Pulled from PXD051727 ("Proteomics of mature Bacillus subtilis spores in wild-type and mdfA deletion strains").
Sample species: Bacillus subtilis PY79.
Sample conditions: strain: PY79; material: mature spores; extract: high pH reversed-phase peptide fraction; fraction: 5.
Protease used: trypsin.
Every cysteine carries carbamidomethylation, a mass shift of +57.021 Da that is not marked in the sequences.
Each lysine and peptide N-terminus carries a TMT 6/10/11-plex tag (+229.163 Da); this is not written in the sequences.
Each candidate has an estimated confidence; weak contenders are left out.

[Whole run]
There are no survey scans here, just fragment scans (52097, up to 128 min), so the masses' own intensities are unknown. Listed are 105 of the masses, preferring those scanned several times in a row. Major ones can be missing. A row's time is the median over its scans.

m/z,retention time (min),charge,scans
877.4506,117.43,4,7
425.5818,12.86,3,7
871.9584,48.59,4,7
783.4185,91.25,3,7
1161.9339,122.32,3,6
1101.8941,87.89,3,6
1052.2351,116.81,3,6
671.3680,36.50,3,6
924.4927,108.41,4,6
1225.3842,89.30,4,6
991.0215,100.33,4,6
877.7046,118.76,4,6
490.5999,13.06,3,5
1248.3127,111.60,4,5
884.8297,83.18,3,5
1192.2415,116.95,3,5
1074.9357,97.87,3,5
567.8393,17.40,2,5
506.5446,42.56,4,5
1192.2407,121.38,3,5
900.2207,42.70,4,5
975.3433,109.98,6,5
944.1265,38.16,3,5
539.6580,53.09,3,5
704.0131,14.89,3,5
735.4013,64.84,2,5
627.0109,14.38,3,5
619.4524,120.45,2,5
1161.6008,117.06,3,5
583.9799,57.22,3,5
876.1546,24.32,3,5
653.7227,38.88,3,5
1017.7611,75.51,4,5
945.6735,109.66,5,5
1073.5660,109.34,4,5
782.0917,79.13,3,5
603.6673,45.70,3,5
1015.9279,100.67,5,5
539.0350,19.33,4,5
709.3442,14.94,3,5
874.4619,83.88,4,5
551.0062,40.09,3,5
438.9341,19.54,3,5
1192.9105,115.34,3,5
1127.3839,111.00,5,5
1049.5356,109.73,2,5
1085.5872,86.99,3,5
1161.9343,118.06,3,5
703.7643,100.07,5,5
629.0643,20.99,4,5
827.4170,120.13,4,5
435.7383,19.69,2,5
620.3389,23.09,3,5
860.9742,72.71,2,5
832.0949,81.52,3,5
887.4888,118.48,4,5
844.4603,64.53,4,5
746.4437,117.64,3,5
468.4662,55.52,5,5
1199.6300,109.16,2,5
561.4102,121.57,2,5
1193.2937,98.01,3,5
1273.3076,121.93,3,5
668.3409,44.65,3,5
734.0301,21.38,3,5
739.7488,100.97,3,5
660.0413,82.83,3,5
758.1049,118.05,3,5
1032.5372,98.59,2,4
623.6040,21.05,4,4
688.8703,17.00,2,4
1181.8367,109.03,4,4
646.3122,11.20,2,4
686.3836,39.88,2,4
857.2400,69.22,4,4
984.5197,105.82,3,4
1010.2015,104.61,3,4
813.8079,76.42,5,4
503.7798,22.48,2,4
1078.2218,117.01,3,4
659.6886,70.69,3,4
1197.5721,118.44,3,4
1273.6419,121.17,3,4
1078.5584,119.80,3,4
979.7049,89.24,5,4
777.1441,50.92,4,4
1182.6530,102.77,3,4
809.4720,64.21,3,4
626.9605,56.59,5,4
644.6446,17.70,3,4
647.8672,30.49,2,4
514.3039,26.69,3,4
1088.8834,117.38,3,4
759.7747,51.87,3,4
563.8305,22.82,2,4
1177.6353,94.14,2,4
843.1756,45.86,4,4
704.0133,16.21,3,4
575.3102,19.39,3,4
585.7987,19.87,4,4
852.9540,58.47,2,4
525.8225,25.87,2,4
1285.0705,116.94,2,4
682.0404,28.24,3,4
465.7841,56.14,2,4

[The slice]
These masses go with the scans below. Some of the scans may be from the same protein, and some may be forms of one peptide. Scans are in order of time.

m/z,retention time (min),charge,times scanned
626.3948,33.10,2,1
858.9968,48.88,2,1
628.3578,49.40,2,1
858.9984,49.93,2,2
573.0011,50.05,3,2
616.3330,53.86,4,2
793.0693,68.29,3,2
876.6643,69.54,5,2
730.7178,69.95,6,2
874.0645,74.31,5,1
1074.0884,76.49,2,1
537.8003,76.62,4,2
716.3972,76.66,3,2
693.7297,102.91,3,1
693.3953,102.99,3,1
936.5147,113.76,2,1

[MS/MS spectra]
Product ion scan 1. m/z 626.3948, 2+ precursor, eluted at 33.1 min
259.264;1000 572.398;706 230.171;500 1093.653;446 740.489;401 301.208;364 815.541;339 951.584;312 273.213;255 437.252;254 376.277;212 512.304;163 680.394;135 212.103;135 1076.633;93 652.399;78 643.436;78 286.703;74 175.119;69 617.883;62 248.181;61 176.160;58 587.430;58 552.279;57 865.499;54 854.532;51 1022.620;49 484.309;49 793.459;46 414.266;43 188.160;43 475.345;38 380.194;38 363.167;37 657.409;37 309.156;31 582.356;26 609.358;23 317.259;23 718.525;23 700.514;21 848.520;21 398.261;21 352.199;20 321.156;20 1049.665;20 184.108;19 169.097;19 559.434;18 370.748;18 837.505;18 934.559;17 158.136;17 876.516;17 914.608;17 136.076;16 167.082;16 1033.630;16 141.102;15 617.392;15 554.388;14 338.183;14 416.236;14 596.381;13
Candidate: APNPAPVK
ID confidence: firm, 99%
From: 4-hydroxy-tetrahydrodipicolinate synthase (dapA, Q04796)
Fragment assignments: y_1+ at 376.277, y_2+ at 475.345, y_3+ at 572.398, y_4+ at 643.436, y_5+ at 740.489, y_5++ at 370.748, y_6+ at 854.532, y_7+ at 951.584, b_1+ at 301.208, b_2+ at 398.261, b_3+ at 512.304, b_4+ at 609.358, b_5+ at 680.394, b_7+ at 876.516, y_3-H2O+ at 554.388, y_6-NH3+ at 837.505, y_7-NH3+ at 934.559, a_1+ at 273.213, a_3+ at 484.309, a_5+ at 652.399, a_7+ at 848.520, precursor-H2O++ at 617.392, precursor-NH3++ at 617.883, int(PA-CO) at 141.102, int(PA) at 169.097, int(PN-CO) at 184.108, int(PN) at 212.103, int(PNP) at 309.156, int(PNPA) at 380.194, cleaved tag at 230.171

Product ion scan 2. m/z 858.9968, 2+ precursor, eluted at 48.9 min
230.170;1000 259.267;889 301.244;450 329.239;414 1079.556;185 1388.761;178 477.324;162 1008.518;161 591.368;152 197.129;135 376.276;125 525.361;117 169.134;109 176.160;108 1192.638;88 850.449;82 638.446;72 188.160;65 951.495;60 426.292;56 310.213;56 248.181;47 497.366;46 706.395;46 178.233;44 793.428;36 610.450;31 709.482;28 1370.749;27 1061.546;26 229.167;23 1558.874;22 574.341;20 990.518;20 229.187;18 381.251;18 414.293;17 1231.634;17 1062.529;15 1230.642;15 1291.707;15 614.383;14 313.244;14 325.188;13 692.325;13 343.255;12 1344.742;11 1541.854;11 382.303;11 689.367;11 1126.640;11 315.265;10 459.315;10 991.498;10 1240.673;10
Candidate: VPVIAGTGSN[Deamidated]NTK
ID confidence: firm, 99%
From: 4-hydroxy-tetrahydrodipicolinate synthase (dapA, Q04796)
Fragment assignments: y_1+ at 376.276, y_2+ at 477.324, y_3+ at 591.368, y_4+ at 706.395, y_5+ at 793.428, y_6+ at 850.449, y_7+ at 951.495, y_8+ at 1008.518, y_9+ at 1079.556, y_10+ at 1192.638, y_11+ at 1291.707, y_12+ at 1388.761, b_1+ at 329.239, b_2+ at 426.292, b_3+ at 525.361, b_4+ at 638.446, b_5+ at 709.482, b_10+ at 1126.640, b_11+ at 1240.673, y_2-H2O+ at 459.315, y_3-NH3+ at 574.341, y_4-NH3+ at 689.367, y_8-NH3+ at 991.498, y_9-H2O+ at 1061.546, y_9-NH3+ at 1062.529, y_12-H2O+ at 1370.749, a_1+ at 301.244, a_3+ at 497.366, a_4+ at 610.450, int(PV-CO) at 169.134, int(PV) at 197.129, int(PVI) at 310.213, int(PVIA) at 381.251, cleaved tag at 230.170

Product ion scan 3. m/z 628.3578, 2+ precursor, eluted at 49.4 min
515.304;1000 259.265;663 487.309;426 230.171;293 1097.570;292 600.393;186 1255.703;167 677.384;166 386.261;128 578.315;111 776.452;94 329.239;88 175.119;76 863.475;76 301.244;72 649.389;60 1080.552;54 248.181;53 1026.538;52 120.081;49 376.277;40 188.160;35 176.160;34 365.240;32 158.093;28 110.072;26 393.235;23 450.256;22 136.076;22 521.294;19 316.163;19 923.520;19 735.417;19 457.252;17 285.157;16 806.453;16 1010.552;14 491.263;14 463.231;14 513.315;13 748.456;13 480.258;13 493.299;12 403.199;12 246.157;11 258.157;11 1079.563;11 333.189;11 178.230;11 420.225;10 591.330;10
Candidate: YGAGVVFSAR
ID confidence: good, 90%
From: Undecaprenyl phosphate transporter A (uptA, O31823)
Fragment assignments: y_1+ at 175.119, y_2+ at 246.157, y_3+ at 333.189, y_4+ at 480.258, y_7+ at 735.417, y_8+ at 806.453, y_9+ at 863.475, b_1+ at 393.235, b_2+ at 450.256, b_3+ at 521.294, b_4+ at 578.315, b_5+ at 677.384, b_6+ at 776.452, b_7+ at 923.520, b_8+ at 1010.552, y_1-NH3+ at 158.093, y_3-NH3+ at 316.163, y_4-NH3+ at 463.231, a_1+ at 365.240, a_3+ at 493.299, a_5+ at 649.389, a_6+ at 748.456, precursor+ at 1255.703, imm(F) at 120.081, imm(Y) at 136.076, cleaved tag at 230.171

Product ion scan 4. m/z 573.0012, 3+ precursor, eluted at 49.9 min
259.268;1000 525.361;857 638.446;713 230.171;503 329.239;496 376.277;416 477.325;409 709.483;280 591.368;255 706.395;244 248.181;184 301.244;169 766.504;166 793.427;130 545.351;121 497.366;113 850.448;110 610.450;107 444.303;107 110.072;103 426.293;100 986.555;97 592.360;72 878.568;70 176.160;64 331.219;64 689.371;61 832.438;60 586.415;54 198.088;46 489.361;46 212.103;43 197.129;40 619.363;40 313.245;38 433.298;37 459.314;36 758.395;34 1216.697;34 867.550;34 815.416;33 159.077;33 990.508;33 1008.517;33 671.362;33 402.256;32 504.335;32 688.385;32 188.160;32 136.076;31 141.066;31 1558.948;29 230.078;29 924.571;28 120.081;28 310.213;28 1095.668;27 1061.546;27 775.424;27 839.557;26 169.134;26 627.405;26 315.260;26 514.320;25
Same neutral mass as scan 2, in a different charge state. The peaks in common include that scan's b_5+, y_1+, y_2+, y_3+, y_4+, y_5+, y_6+ and y_8+.
Candidate: VPVIAGTGSN[Deamidated]NTK
ID confidence: tentative, 60%
Close rivals: VPVIAGTGSNN[Deamidated]TK (speculative, 35%)
Localization is not certain.
From: 4-hydroxy-tetrahydrodipicolinate synthase (dapA, Q04796)
Fragment assignments for the leading candidate: y_1+ at 376.277, y_2+ at 477.325, y_3+ at 591.368, y_4+ at 706.395, y_5+ at 793.427, y_6+ at 850.448, y_8+ at 1008.517, b_1+ at 329.239, b_2+ at 426.293, b_3+ at 525.361, b_4+ at 638.446, b_5+ at 709.483, b_6+ at 766.504, b_7+ at 867.550, b_8+ at 924.571, y_2-H2O+ at 459.314, y_4-H2O+ at 688.385, y_4-NH3+ at 689.371, y_5-H2O+ at 775.424, y_6-H2O+ at 832.438, y_8-H2O+ at 990.508, y_9-H2O+ at 1061.546, a_1+ at 301.244, a_3+ at 497.366, a_4+ at 610.450, a_7+ at 839.557, int(GT-H2O) at 141.066, int(GT) at 159.077, int(PV-CO) at 169.134, int(PV) at 197.129, int(N[Deamidated]N) at 230.078, int(PVI) at 310.213, cleaved tag at 230.171

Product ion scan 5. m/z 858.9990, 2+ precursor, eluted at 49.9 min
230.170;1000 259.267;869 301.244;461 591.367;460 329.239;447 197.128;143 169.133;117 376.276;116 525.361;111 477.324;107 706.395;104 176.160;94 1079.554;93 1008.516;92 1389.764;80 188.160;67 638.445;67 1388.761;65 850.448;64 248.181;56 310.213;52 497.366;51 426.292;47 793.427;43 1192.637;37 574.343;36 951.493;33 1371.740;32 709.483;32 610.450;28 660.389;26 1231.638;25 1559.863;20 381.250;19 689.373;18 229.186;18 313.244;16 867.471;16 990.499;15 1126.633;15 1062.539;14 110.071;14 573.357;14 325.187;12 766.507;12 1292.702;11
The same precursor as scan 2. The peaks in common include scan 2's y_4+, y_5+, y_6+, y_7+, y_8+, y_9+, y_10+ and y_12+.
Candidate: VPVIAGTGSN[Deamidated]NTK
ID confidence: firm, 99%
From: 4-hydroxy-tetrahydrodipicolinate synthase (dapA, Q04796)
Fragment assignments: y_1+ at 376.276, y_2+ at 477.324, y_3+ at 591.367, y_4+ at 706.395, y_5+ at 793.427, y_6+ at 850.448, y_7+ at 951.493, y_8+ at 1008.516, y_9+ at 1079.554, y_10+ at 1192.637, y_12+ at 1388.761, b_1+ at 329.239, b_2+ at 426.292, b_3+ at 525.361, b_4+ at 638.445, b_5+ at 709.483, b_6+ at 766.507, b_10+ at 1126.633, y_3-H2O+ at 573.357, y_3-NH3+ at 574.343, y_4-NH3+ at 689.373, y_8-H2O+ at 990.499, y_12-NH3+ at 1371.740, a_1+ at 301.244, a_3+ at 497.366, a_4+ at 610.450, int(PV-CO) at 169.133, int(PV) at 197.128, int(PVI) at 310.213, int(PVIA) at 381.250, cleaved tag at 230.170, y_12+ isotope at 1389.764

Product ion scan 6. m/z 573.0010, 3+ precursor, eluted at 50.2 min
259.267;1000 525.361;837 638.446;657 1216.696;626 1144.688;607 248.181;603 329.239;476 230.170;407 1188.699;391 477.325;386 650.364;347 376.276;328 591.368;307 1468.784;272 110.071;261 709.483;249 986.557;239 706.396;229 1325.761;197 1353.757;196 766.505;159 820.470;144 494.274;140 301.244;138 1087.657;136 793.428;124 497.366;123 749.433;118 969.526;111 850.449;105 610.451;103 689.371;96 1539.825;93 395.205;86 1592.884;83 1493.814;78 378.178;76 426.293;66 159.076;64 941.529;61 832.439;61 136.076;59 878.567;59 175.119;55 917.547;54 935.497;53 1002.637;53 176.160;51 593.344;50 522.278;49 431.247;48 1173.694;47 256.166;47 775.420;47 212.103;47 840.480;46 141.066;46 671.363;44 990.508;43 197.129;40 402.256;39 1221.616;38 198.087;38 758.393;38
Same neutral mass as scan 2, at another charge. Shared peaks include scan 2's b_4+, b_5+, y_1+, y_2+, y_3+, y_4+, y_5+ and y_6+.
Candidate: VPVIAGTGSN[Deamidated]NTK
ID confidence: good, 95%
From: 4-hydroxy-tetrahydrodipicolinate synthase (dapA, Q04796)
Fragment assignments: y_1+ at 376.276, y_2+ at 477.325, y_3+ at 591.368, y_4+ at 706.396, y_5+ at 793.428, y_6+ at 850.449, b_1+ at 329.239, b_2+ at 426.293, b_3+ at 525.361, b_4+ at 638.446, b_5+ at 709.483, b_6+ at 766.505, y_4-NH3+ at 689.371, y_5-H2O+ at 775.420, y_6-H2O+ at 832.439, y_8-H2O+ at 990.508, a_1+ at 301.244, a_3+ at 497.366, a_4+ at 610.451, cleaved tag at 230.170

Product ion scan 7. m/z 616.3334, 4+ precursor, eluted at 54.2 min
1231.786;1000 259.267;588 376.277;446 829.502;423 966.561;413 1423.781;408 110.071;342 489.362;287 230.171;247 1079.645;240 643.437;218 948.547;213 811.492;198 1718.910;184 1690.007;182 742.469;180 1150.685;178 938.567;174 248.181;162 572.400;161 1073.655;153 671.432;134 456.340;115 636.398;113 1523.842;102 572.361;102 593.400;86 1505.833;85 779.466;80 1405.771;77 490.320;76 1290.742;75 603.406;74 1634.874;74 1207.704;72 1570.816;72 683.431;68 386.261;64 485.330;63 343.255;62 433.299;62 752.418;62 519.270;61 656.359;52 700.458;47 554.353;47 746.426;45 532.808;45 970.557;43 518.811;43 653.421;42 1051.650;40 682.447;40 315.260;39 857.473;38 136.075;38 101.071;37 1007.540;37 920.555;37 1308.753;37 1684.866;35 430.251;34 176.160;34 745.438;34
Candidate: GVVSVASHIAGTDM[Oxidation]QQM[Oxidation]IK
ID confidence: firm, 99%
From: 4-hydroxy-tetrahydrodipicolinate synthase (dapA, Q04796)
Fragment assignments: y_1+ at 376.277, y_2+ at 489.362, y_3+ at 636.398, b_2+ at 386.261, b_3+ at 485.330, b_4+ at 572.361, b_5+ at 671.432, b_6+ at 742.469, b_7+ at 829.502, b_8+ at 966.561, b_9+ at 1079.645, b_10+ at 1150.685, b_11+ at 1207.704, b_12+ at 1308.753, b_13+ at 1423.781, b_14+ at 1570.816, y_3-CH4SO+ at 572.400, y_4-CH4SO+ at 700.458, b_4-H2O+ at 554.353, b_5-H2O+ at 653.421, b_7-H2O+ at 811.492, b_8-H2O+ at 948.547, b_12-H2O+ at 1290.742, b_13-H2O+ at 1405.771, b_15-CH4SO+ at 1634.874, a_5+ at 643.437, a_8+ at 938.567, a_9+ at 1051.650, imm(Q) at 101.071, imm(H) at 110.071, cleaved tag at 230.171

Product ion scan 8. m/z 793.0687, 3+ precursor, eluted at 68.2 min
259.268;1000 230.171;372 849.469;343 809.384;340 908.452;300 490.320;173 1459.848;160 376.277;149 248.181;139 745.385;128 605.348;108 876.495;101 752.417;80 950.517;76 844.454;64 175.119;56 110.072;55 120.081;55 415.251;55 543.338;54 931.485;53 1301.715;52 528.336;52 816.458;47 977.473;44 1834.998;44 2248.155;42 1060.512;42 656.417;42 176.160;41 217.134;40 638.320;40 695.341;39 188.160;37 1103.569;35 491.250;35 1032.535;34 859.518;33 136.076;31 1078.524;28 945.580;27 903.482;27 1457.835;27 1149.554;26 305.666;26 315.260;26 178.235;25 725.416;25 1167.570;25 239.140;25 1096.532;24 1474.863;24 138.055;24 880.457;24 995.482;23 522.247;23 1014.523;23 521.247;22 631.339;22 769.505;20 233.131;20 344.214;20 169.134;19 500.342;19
Candidate: M[Oxidation]NFGNVSTAM[Oxidation]ITPFDNK
ID confidence: firm, 99%
From: 4-hydroxy-tetrahydrodipicolinate synthase (dapA, Q04796)
Fragment assignments: y_1+ at 376.277, y_2+ at 490.320, y_3+ at 605.348, y_4+ at 752.417, y_5+ at 849.469, y_6+ at 950.517, b_2+ at 491.250, b_3+ at 638.320, b_4+ at 695.341, b_5+ at 809.384, b_6+ at 908.452, b_7+ at 995.482, b_8+ at 1096.532, b_9+ at 1167.570, b_4-CH4SO+ at 631.339, b_5-CH4SO+ at 745.385, b_6-CH4SO+ at 844.454, b_7-CH4SO+ at 931.485, b_7-H2O+ at 977.473, b_8-CH4SO+ at 1032.535, b_8-H2O+ at 1078.524, b_9-CH4SO+ at 1103.569, b_9-H2O+ at 1149.554, a_6+ at 880.457, imm(F) at 120.081, cleaved tag at 230.171

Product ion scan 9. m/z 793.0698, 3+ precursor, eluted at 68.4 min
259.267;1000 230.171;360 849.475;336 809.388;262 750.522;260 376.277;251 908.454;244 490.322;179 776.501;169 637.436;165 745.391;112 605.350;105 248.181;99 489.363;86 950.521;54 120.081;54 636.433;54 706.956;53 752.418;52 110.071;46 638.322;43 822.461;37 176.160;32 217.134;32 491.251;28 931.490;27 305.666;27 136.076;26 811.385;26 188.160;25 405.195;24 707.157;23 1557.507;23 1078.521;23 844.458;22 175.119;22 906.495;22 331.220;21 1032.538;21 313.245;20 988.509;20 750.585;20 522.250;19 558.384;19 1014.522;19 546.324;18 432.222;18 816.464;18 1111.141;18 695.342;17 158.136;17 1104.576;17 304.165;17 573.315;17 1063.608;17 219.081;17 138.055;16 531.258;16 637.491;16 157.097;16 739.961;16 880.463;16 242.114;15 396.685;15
Same precursor as scan 8 and at about the same time. The peaks in common include scan 8's b_5+, b_6+, y_1+, y_2+, y_3+, y_4+, y_5+ and y_6+.
Candidate: M[Oxidation]NFGNVSTAM[Oxidation]ITPFDNK
ID confidence: firm, 99%
From: 4-hydroxy-tetrahydrodipicolinate synthase (dapA, Q04796)
Fragment assignments: y_1+ at 376.277, y_2+ at 490.322, y_3+ at 605.350, y_4+ at 752.418, y_5+ at 849.475, y_6+ at 950.521, y_7+ at 1063.608, b_2+ at 491.251, b_3+ at 638.322, b_4+ at 695.342, b_5+ at 809.388, b_6+ at 908.454, b_5-CH4SO+ at 745.391, b_6-CH4SO+ at 844.458, b_7-CH4SO+ at 931.490, b_8-CH4SO+ at 1032.538, b_8-H2O+ at 1078.521, a_6+ at 880.463, imm(F) at 120.081, cleaved tag at 230.171

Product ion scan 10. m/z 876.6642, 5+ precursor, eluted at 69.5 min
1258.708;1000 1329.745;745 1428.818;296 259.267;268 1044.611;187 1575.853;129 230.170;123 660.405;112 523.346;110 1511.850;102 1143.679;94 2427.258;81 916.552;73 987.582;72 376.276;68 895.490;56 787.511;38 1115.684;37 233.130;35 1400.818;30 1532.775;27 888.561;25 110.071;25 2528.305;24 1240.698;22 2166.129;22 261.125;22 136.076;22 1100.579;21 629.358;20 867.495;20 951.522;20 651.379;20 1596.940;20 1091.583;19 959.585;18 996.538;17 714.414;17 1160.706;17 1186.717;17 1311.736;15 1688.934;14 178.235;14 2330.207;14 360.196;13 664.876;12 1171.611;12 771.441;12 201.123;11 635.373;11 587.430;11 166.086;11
Candidate: KAEEAGVDAVM[Oxidation]LVTPYYNKPSQEGM[Oxidation]YQHFK
ID confidence: firm, 99%
From: 4-hydroxy-tetrahydrodipicolinate synthase (dapA, Q04796)
Fragment assignments: y_1+ at 376.276, y_2+ at 523.346, y_3+ at 660.405, y_5+ at 951.522, b_1+ at 587.430, b_3+ at 787.511, b_4+ at 916.552, b_5+ at 987.582, b_6+ at 1044.611, b_7+ at 1143.679, b_8+ at 1258.708, b_9+ at 1329.745, b_10+ at 1428.818, b_11+ at 1575.853, b_12+ at 1688.934, y_4-NH3+ at 771.441, y_7-CH4SO+ at 1091.583, y_11-CH4SO+ at 1532.775, y_15-CH4SO+ at 2330.207, y_16-CH4SO+ at 2427.258, y_17-CH4SO+ at 2528.305, b_8-H2O+ at 1240.698, b_9-H2O+ at 1311.736, b_11-CH4SO+ at 1511.850, a_4+ at 888.561, a_7+ at 1115.684, a_10+ at 1400.818, int(VT) at 201.123, int(M[Oxidation]L-CO) at 233.130, int(M[Oxidation]L) at 261.125, int(VM[Oxidation]L) at 360.196, int(YNK) at 635.373, int(PYYNK) at 895.490, imm(H) at 110.071, imm(Y) at 136.076, cleaved tag at 230.170

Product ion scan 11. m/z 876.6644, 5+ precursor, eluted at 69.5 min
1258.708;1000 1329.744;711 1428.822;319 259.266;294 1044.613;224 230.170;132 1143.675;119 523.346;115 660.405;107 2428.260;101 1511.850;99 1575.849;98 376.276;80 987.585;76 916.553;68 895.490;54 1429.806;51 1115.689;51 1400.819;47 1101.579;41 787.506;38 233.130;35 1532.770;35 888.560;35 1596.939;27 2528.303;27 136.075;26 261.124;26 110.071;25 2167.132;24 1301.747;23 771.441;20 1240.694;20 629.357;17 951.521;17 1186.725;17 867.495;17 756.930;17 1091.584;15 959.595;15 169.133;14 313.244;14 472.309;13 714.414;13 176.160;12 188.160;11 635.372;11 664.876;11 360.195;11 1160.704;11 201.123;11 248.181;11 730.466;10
Same precursor as scan 10 and at about the same time. Recurring here: scan 10's b_8+, b_9+, b_10+, b_11+, y_1+, y_2+, y_3+ and y_5+.
Candidate: KAEEAGVDAVM[Oxidation]LVTPYYNKPSQEGM[Oxidation]YQHFK
ID confidence: good, 90%
From: 4-hydroxy-tetrahydrodipicolinate synthase (dapA, Q04796)
Fragment assignments: y_1+ at 376.276, y_2+ at 523.346, y_3+ at 660.405, y_5+ at 951.521, b_3+ at 787.506, b_4+ at 916.553, b_5+ at 987.585, b_6+ at 1044.613, b_7+ at 1143.675, b_8+ at 1258.708, b_9+ at 1329.744, b_10+ at 1428.822, b_11+ at 1575.849, y_4-NH3+ at 771.441, y_7-CH4SO+ at 1091.584, y_11-CH4SO+ at 1532.770, y_14-CH4SO+ at 2167.132, y_17-CH4SO+ at 2528.303, b_8-H2O+ at 1240.694, b_11-CH4SO+ at 1511.850, a_4+ at 888.560, a_5+ at 959.595, a_7+ at 1115.689, a_9+ at 1301.747, a_10+ at 1400.819, int(VT) at 201.123, int(PY-CO) at 233.130, int(PY) at 261.124, int(VM[Oxidation]L) at 360.195, int(NK) at 472.309, int(YNK) at 635.372, int(PYYNK) at 895.490, imm(H) at 110.071, imm(Y) at 136.075, cleaved tag at 230.170

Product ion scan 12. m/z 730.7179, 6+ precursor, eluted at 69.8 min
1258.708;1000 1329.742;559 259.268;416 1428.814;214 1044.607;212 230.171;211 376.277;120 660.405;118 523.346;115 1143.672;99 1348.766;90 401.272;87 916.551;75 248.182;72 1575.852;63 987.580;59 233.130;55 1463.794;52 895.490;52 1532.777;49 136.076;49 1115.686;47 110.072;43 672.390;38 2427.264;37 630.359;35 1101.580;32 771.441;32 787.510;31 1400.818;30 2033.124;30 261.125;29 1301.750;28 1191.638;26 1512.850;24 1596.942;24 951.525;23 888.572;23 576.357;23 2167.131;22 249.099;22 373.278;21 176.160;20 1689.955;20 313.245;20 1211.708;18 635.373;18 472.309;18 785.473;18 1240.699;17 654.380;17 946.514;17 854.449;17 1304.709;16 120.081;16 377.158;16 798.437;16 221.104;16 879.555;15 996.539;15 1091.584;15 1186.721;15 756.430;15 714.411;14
Same neutral mass as scan 10, in a different charge state and at about the same time. Shared peaks include that scan's b_8+, b_9+, b_10+, b_11+, y_1+, y_2+, y_3+ and y_5+.
Candidate: KAEEAGVDAVM[Oxidation]LVTPYYNKPSQEGM[Oxidation]YQHFK
ID confidence: good, 90%
From: 4-hydroxy-tetrahydrodipicolinate synthase (dapA, Q04796)
Fragment assignments: y_1+ at 376.277, y_2+ at 523.346, y_3+ at 660.405, y_5+ at 951.525, b_3+ at 787.510, b_4+ at 916.551, b_5+ at 987.580, b_6+ at 1044.607, b_7+ at 1143.672, b_8+ at 1258.708, b_9+ at 1329.742, b_10+ at 1428.814, b_11+ at 1575.852, y_4-NH3+ at 771.441, y_7-CH4SO+ at 1091.584, y_11-CH4SO+ at 1532.777, y_14-CH4SO+ at 2167.131, y_16-CH4SO+ at 2427.264, b_8-H2O+ at 1240.699, a_7+ at 1115.686, a_9+ at 1301.750, a_10+ at 1400.818, int(M[Oxidation]L-CO) at 233.130, int(M[Oxidation]L) at 261.125, int(NK) at 472.309, int(YNK) at 635.373, int(YYNK) at 798.437, int(PYYNK) at 895.490, imm(H) at 110.072, imm(F) at 120.081, imm(Y) at 136.076, cleaved tag at 230.171

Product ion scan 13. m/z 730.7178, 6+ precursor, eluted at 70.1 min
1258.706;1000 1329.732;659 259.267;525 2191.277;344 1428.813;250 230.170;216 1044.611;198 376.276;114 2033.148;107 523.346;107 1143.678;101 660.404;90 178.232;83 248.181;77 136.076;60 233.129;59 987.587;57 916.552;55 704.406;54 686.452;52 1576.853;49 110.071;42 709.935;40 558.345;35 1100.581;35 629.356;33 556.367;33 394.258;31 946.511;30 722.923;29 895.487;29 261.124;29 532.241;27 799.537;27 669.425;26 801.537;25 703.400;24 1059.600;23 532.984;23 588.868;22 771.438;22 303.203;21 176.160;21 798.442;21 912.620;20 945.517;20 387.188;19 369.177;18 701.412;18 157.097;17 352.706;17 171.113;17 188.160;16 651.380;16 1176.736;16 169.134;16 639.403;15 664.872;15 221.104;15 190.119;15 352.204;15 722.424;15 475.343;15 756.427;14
Same precursor as scan 12 and at about the same time. Recurring here: scan 12's b_6+, b_7+, b_8+, b_9+, b_10+, y_1+, y_2+ and y_3+.
Candidate: KAEEAGVDAVM[Oxidation]LVTPYYNKPSQEGM[Oxidation]YQHFK
ID confidence: good, 90%
From: 4-hydroxy-tetrahydrodipicolinate synthase (dapA, Q04796)
Fragment assignments: y_1+ at 376.276, y_2+ at 523.346, y_3+ at 660.404, b_3++ at 394.258, b_4+ at 916.552, b_5+ at 987.587, b_6+ at 1044.611, b_7+ at 1143.678, b_8+ at 1258.706, b_9+ at 1329.732, b_10+ at 1428.813, y_4-NH3+ at 771.438, int(GV) at 157.097, int(AV) at 171.113, int(PY-CO) at 233.129, int(PY) at 261.124, int(PYYNK) at 895.487, imm(H) at 110.071, imm(Y) at 136.076, cleaved tag at 230.170

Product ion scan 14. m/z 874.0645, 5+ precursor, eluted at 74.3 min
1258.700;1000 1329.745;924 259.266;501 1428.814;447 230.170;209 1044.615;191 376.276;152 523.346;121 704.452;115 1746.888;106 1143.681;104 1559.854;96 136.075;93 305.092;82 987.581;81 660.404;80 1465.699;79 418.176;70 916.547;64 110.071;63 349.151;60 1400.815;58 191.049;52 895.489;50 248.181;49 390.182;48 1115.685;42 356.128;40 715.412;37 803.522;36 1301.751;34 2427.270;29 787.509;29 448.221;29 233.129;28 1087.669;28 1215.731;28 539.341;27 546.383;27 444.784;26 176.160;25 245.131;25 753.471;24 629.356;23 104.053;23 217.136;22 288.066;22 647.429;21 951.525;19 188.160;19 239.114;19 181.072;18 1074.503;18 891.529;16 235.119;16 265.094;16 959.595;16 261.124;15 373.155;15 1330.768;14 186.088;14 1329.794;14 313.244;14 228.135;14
Candidate: KAEEAGVDAVMLVTPYYNKPSQEGM[Oxidation]YQHFK isolated at M+3
ID confidence: fair, 65%
Close rivals: KAEEAGVDAVMLVTPYYN[Deamidated]KPSQEGM[Oxidation]YQHFK isolated at M+2 (speculative, 15%); KAEEAGVDAVMLVTPYYNKPSQ[Deamidated]EGM[Oxidation]YQHFK isolated at M+2 (speculative, 5%)
The extra dalton could be deamidation or an isotope peak.
From: 4-hydroxy-tetrahydrodipicolinate synthase (dapA, Q04796)
Fragment assignments for the leading candidate: y_1+ at 376.276, y_2+ at 523.346, y_3+ at 660.404, y_5+ at 951.525, b_3+ at 787.509, b_4+ at 916.547, b_5+ at 987.581, b_6+ at 1044.615, b_7+ at 1143.681, b_8+ at 1258.700, b_9+ at 1329.745, b_10+ at 1428.814, b_11+ at 1559.854, a_5+ at 959.595, a_7+ at 1115.685, a_9+ at 1301.751, a_10+ at 1400.815, int(ML-CO) at 217.136, int(AGV) at 228.135, int(PY-CO) at 233.129, int(ML) at 245.131, int(PY) at 261.124, int(PYYNK) at 895.489, imm(M) at 104.053, imm(H) at 110.071, imm(Y) at 136.075, cleaved tag at 230.170

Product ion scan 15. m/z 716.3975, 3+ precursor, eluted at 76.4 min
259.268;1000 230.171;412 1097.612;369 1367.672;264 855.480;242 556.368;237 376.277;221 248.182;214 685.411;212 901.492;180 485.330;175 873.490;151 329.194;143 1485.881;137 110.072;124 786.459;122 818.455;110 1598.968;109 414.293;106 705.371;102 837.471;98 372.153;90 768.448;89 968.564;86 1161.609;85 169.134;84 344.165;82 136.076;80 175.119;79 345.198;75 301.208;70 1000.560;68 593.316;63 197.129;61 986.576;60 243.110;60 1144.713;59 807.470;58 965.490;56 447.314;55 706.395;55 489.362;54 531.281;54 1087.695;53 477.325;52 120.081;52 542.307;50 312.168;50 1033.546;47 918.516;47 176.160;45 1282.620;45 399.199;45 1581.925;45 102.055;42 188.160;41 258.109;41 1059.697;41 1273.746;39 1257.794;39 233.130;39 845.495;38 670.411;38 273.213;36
Candidate: AIAAETSLPVM[Oxidation]LYNVPGR
ID confidence: firm, 99%
From: 4-hydroxy-tetrahydrodipicolinate synthase (dapA, Q04796)
Fragment assignments: y_1+ at 175.119, y_3+ at 329.194, y_5+ at 542.307, y_6+ at 705.371, y_7+ at 818.455, y_8+ at 965.490, y_10+ at 1161.609, b_1+ at 301.208, b_2+ at 414.293, b_3+ at 485.330, b_4+ at 556.368, b_5+ at 685.411, b_6+ at 786.459, b_7+ at 873.490, b_8+ at 986.576, y_3-NH3+ at 312.168, y_8-CH4SO+ at 901.492, y_9-CH4SO+ at 1000.560, y_10-CH4SO+ at 1097.612, b_6-H2O+ at 768.448, b_7-H2O+ at 855.480, b_8-H2O+ at 968.564, a_1+ at 273.213, a_7+ at 845.495, int(PVM[Oxidation]) at 344.165, imm(E) at 102.055, imm(Y) at 136.076, cleaved tag at 230.171

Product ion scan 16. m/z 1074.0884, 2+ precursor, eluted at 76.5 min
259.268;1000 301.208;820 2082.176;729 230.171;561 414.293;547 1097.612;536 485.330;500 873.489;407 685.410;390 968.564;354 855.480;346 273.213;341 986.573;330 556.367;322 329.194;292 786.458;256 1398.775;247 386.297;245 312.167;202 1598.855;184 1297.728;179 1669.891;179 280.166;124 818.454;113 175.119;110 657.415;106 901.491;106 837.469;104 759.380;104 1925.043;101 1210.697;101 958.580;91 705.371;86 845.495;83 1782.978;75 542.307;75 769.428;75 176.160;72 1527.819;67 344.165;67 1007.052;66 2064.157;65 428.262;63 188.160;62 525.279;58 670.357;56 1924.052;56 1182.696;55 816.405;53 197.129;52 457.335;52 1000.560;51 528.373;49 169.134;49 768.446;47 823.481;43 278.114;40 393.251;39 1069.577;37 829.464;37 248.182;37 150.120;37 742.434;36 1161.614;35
The same neutral mass as scan 15, in a different charge state and at about the same time. Recurring here: that scan's b_7+, b_8+, y_1+, y_3+, y_5+, y_6+, y_7+ and y_10+.
Candidate: AIAAETSLPVM[Oxidation]LYNVPGR
ID confidence: firm, 99%
From: 4-hydroxy-tetrahydrodipicolinate synthase (dapA, Q04796)
Fragment assignments: y_1+ at 175.119, y_3+ at 329.194, y_4+ at 428.262, y_5+ at 542.307, y_6+ at 705.371, y_7+ at 818.454, y_10+ at 1161.614, b_1+ at 301.208, b_2+ at 414.293, b_3+ at 485.330, b_4+ at 556.367, b_5+ at 685.410, b_6+ at 786.458, b_7+ at 873.489, b_8+ at 986.573, b_10+ at 1182.696, y_3-NH3+ at 312.167, y_5-NH3+ at 525.279, y_8-CH4SO+ at 901.491, y_9-CH4SO+ at 1000.560, y_10-CH4SO+ at 1097.612, y_11-CH4SO+ at 1210.697, y_12-CH4SO+ at 1297.728, y_13-CH4SO+ at 1398.775, y_14-CH4SO+ at 1527.819, y_15-CH4SO+ at 1598.855, y_16-CH4SO+ at 1669.891, y_17-CH4SO+ at 1782.978, b_6-H2O+ at 768.446, b_7-H2O+ at 855.480, b_8-H2O+ at 968.564, a_1+ at 273.213, a_2+ at 386.297, a_3+ at 457.335, a_4+ at 528.373, a_5+ at 657.415, a_7+ at 845.495, a_8+ at 958.580, int(PV-CO) at 169.134, int(PV) at 197.129, int(YN) at 278.114, int(PVM[Oxidation]) at 344.165, cleaved tag at 230.171

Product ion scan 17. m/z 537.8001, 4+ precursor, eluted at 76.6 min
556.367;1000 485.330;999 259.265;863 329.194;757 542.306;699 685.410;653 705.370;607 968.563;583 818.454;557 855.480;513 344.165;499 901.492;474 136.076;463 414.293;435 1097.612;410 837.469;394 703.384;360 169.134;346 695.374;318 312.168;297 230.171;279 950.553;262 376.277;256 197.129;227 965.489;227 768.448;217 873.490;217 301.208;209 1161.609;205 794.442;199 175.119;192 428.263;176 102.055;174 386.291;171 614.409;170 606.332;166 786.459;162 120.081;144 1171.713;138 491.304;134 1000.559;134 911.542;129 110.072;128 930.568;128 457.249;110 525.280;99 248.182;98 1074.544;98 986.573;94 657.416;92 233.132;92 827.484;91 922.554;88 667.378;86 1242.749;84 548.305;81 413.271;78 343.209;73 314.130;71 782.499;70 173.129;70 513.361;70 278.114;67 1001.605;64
Candidate: AIAAETSLPVM[Oxidation]LYNVPGR isolated at M+1
ID confidence: firm, 99%
From: 4-hydroxy-tetrahydrodipicolinate synthase (dapA, Q04796)
Fragment assignments: y_1+ at 175.119, y_3+ at 329.194, y_4+ at 428.263, y_5+ at 542.306, y_6+ at 705.370, y_7+ at 818.454, y_8+ at 965.489, y_10+ at 1161.609, b_1+ at 301.208, b_2+ at 414.293, b_3+ at 485.330, b_4+ at 556.367, b_5+ at 685.410, b_6+ at 786.459, b_7+ at 873.490, b_8+ at 986.573, y_3-NH3+ at 312.168, y_5-NH3+ at 525.280, y_8-CH4SO+ at 901.492, y_9-CH4SO+ at 1000.559, y_10-CH4SO+ at 1097.612, b_6-H2O+ at 768.448, b_7-H2O+ at 855.480, b_8-H2O+ at 968.563, a_5+ at 657.416, int(PV-CO) at 169.134, int(PV) at 197.129, int(YN) at 278.114, int(PVM[Oxidation]) at 344.165, int(LPVM[Oxidation]) at 457.249, imm(E) at 102.055, imm(Y) at 136.076, cleaved tag at 230.171

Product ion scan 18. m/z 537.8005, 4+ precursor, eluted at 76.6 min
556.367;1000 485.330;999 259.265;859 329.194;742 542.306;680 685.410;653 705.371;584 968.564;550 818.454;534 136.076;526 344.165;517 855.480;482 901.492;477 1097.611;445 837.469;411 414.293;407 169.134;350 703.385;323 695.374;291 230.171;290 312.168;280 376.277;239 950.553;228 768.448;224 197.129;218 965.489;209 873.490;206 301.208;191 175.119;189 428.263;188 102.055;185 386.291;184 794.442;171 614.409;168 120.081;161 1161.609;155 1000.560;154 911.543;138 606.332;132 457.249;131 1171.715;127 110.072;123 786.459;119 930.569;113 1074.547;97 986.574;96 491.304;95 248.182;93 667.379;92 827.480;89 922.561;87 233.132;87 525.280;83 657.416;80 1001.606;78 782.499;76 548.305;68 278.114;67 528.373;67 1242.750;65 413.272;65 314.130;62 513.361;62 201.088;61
Candidate: AIAAETSLPVM[Oxidation]LYNVPGR isolated at M+1
ID confidence: firm, 99%
From: 4-hydroxy-tetrahydrodipicolinate synthase (dapA, Q04796)
Fragment assignments: y_1+ at 175.119, y_3+ at 329.194, y_4+ at 428.263, y_5+ at 542.306, y_6+ at 705.371, y_7+ at 818.454, y_8+ at 965.489, y_10+ at 1161.609, b_1+ at 301.208, b_2+ at 414.293, b_3+ at 485.330, b_4+ at 556.367, b_5+ at 685.410, b_6+ at 786.459, b_7+ at 873.490, b_8+ at 986.574, y_3-NH3+ at 312.168, y_5-NH3+ at 525.280, y_8-CH4SO+ at 901.492, y_9-CH4SO+ at 1000.560, y_10-CH4SO+ at 1097.611, b_6-H2O+ at 768.448, b_7-H2O+ at 855.480, b_8-H2O+ at 968.564, a_4+ at 528.373, a_5+ at 657.416, int(PV-CO) at 169.134, int(PV) at 197.129, int(AE) at 201.088, int(YN) at 278.114, int(PVM[Oxidation]) at 344.165, int(LPVM[Oxidation]) at 457.249, imm(E) at 102.055, imm(Y) at 136.076, cleaved tag at 230.171

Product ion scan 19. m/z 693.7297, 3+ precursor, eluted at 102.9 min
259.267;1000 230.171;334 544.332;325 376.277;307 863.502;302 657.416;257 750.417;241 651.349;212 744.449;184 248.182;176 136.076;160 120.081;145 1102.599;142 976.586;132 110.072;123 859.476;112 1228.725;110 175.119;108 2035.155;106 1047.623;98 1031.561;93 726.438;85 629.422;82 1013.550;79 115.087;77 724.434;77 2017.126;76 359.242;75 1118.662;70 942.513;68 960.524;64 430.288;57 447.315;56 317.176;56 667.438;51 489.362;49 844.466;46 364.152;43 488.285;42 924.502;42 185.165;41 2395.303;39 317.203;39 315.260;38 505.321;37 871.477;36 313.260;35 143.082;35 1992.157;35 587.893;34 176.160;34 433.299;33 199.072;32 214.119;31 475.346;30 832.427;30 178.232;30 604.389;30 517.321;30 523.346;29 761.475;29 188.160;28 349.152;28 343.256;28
Candidate: SLNLSN[Deamidated]TAAILVYEALR isolated at M+1
ID confidence: good, 90%
From: Putative tRNA (cytidine(34)-2'-O)-methyltransferase (cspR, O31590)
Fragment assignments: y_1+ at 175.119, y_3+ at 359.242, y_4+ at 488.285, y_5+ at 651.349, y_6+ at 750.417, y_7+ at 863.502, y_8+ at 976.586, y_9+ at 1047.623, y_10+ at 1118.662, b_1+ at 317.203, b_2+ at 430.288, b_3+ at 544.332, b_4+ at 657.416, b_5+ at 744.449, b_6+ at 859.476, b_7+ at 960.524, b_8+ at 1031.561, b_9+ at 1102.599, y_5-H2O++ at 317.176, b_5-H2O+ at 726.438, b_7-H2O+ at 942.513, b_8-H2O+ at 1013.550, a_4+ at 629.422, int(AA-CO) at 115.087, int(AA) at 143.082, int(YEA) at 364.152, imm(Y) at 136.076, cleaved tag at 230.171

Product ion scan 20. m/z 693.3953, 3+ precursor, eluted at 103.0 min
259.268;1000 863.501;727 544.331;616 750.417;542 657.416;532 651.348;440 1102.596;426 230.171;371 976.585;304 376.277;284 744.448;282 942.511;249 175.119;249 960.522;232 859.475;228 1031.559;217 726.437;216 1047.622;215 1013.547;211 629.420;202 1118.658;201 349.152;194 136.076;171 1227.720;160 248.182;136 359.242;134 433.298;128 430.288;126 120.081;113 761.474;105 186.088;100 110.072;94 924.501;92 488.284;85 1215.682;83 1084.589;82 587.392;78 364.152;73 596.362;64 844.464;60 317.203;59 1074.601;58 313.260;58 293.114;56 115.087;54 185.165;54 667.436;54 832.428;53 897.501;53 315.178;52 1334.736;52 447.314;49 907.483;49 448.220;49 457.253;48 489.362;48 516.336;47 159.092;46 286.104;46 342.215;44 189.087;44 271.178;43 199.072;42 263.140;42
Candidate: SLNLSN[Deamidated]TAAILVYEALR
ID confidence: firm, 99%
From: Putative tRNA (cytidine(34)-2'-O)-methyltransferase (cspR, O31590)
Fragment assignments: y_1+ at 175.119, y_3+ at 359.242, y_4+ at 488.284, y_5+ at 651.348, y_6+ at 750.417, y_7+ at 863.501, y_8+ at 976.585, y_9+ at 1047.622, y_10+ at 1118.658, y_12+ at 1334.736, b_1+ at 317.203, b_2+ at 430.288, b_3+ at 544.331, b_4+ at 657.416, b_5+ at 744.448, b_6+ at 859.475, b_7+ at 960.522, b_8+ at 1031.559, b_9+ at 1102.596, b_10+ at 1215.682, y_2-NH3+ at 271.178, y_3-NH3+ at 342.215, b_5-H2O+ at 726.437, b_7-H2O+ at 942.511, b_8-H2O+ at 1013.547, b_9-H2O+ at 1084.589, a_3+ at 516.336, a_4+ at 629.420, a_9+ at 1074.601, int(VY) at 263.140, int(YE) at 293.114, int(YEA) at 364.152, imm(Y) at 136.076, cleaved tag at 230.171

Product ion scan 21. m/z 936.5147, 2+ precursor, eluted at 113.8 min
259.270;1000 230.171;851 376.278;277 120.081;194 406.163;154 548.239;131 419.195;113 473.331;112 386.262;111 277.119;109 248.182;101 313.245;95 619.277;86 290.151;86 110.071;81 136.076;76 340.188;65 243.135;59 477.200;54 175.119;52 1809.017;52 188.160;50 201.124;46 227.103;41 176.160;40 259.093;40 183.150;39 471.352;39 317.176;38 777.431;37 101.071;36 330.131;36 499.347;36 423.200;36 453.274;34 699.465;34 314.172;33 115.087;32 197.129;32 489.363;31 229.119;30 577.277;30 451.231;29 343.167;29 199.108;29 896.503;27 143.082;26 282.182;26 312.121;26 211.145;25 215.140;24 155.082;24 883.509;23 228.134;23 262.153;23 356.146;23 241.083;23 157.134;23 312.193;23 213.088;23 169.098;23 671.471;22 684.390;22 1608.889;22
Candidate: no confident match

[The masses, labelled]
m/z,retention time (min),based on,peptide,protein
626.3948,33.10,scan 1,APNPAPVK,dapA
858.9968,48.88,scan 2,VPVIAGTGSN[Deamidated]NTK,dapA
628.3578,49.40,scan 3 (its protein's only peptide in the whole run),YGAGVVFSAR,uptA (rests on one peptide)
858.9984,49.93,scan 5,VPVIAGTGSN[Deamidated]NTK,dapA
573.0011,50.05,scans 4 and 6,VPVIAGTGSN[Deamidated]NTK,dapA
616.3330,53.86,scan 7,GVVSVASHIAGTDM[Oxidation]QQM[Oxidation]IK,dapA
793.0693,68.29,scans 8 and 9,M[Oxidation]NFGNVSTAM[Oxidation]ITPFDNK,dapA
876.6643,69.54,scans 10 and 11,KAEEAGVDAVM[Oxidation]LVTPYYNKPSQEGM[Oxidation]YQHFK,dapA
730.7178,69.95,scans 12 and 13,KAEEAGVDAVM[Oxidation]LVTPYYNKPSQEGM[Oxidation]YQHFK,dapA
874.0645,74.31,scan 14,KAEEAGVDAVMLVTPYYNKPSQEGM[Oxidation]YQHFK isolated at M+3 (uncertain),dapA
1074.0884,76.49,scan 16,AIAAETSLPVM[Oxidation]LYNVPGR,dapA
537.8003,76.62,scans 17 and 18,AIAAETSLPVM[Oxidation]LYNVPGR isolated at M+1,dapA
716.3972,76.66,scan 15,AIAAETSLPVM[Oxidation]LYNVPGR,dapA
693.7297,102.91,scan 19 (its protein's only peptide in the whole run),SLNLSN[Deamidated]TAAILVYEALR isolated at M+1,cspR (rests on one peptide)
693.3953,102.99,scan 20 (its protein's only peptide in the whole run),SLNLSN[Deamidated]TAAILVYEALR,cspR (rests on one peptide)
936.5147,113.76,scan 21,unknown,-

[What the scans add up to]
- Scans 1, 2, 4, 5, 6, 7, 8, 9, 10, 11, 12, 13, 14, 15, 16, 17 and 18: 6 peptides of 4-hydroxy-tetrahydrodipicolinate synthase (dapA, Q04796). These scans cover residues 1-17, 72-84, 92-139, 203-221 and 248-255 of its 290 residues.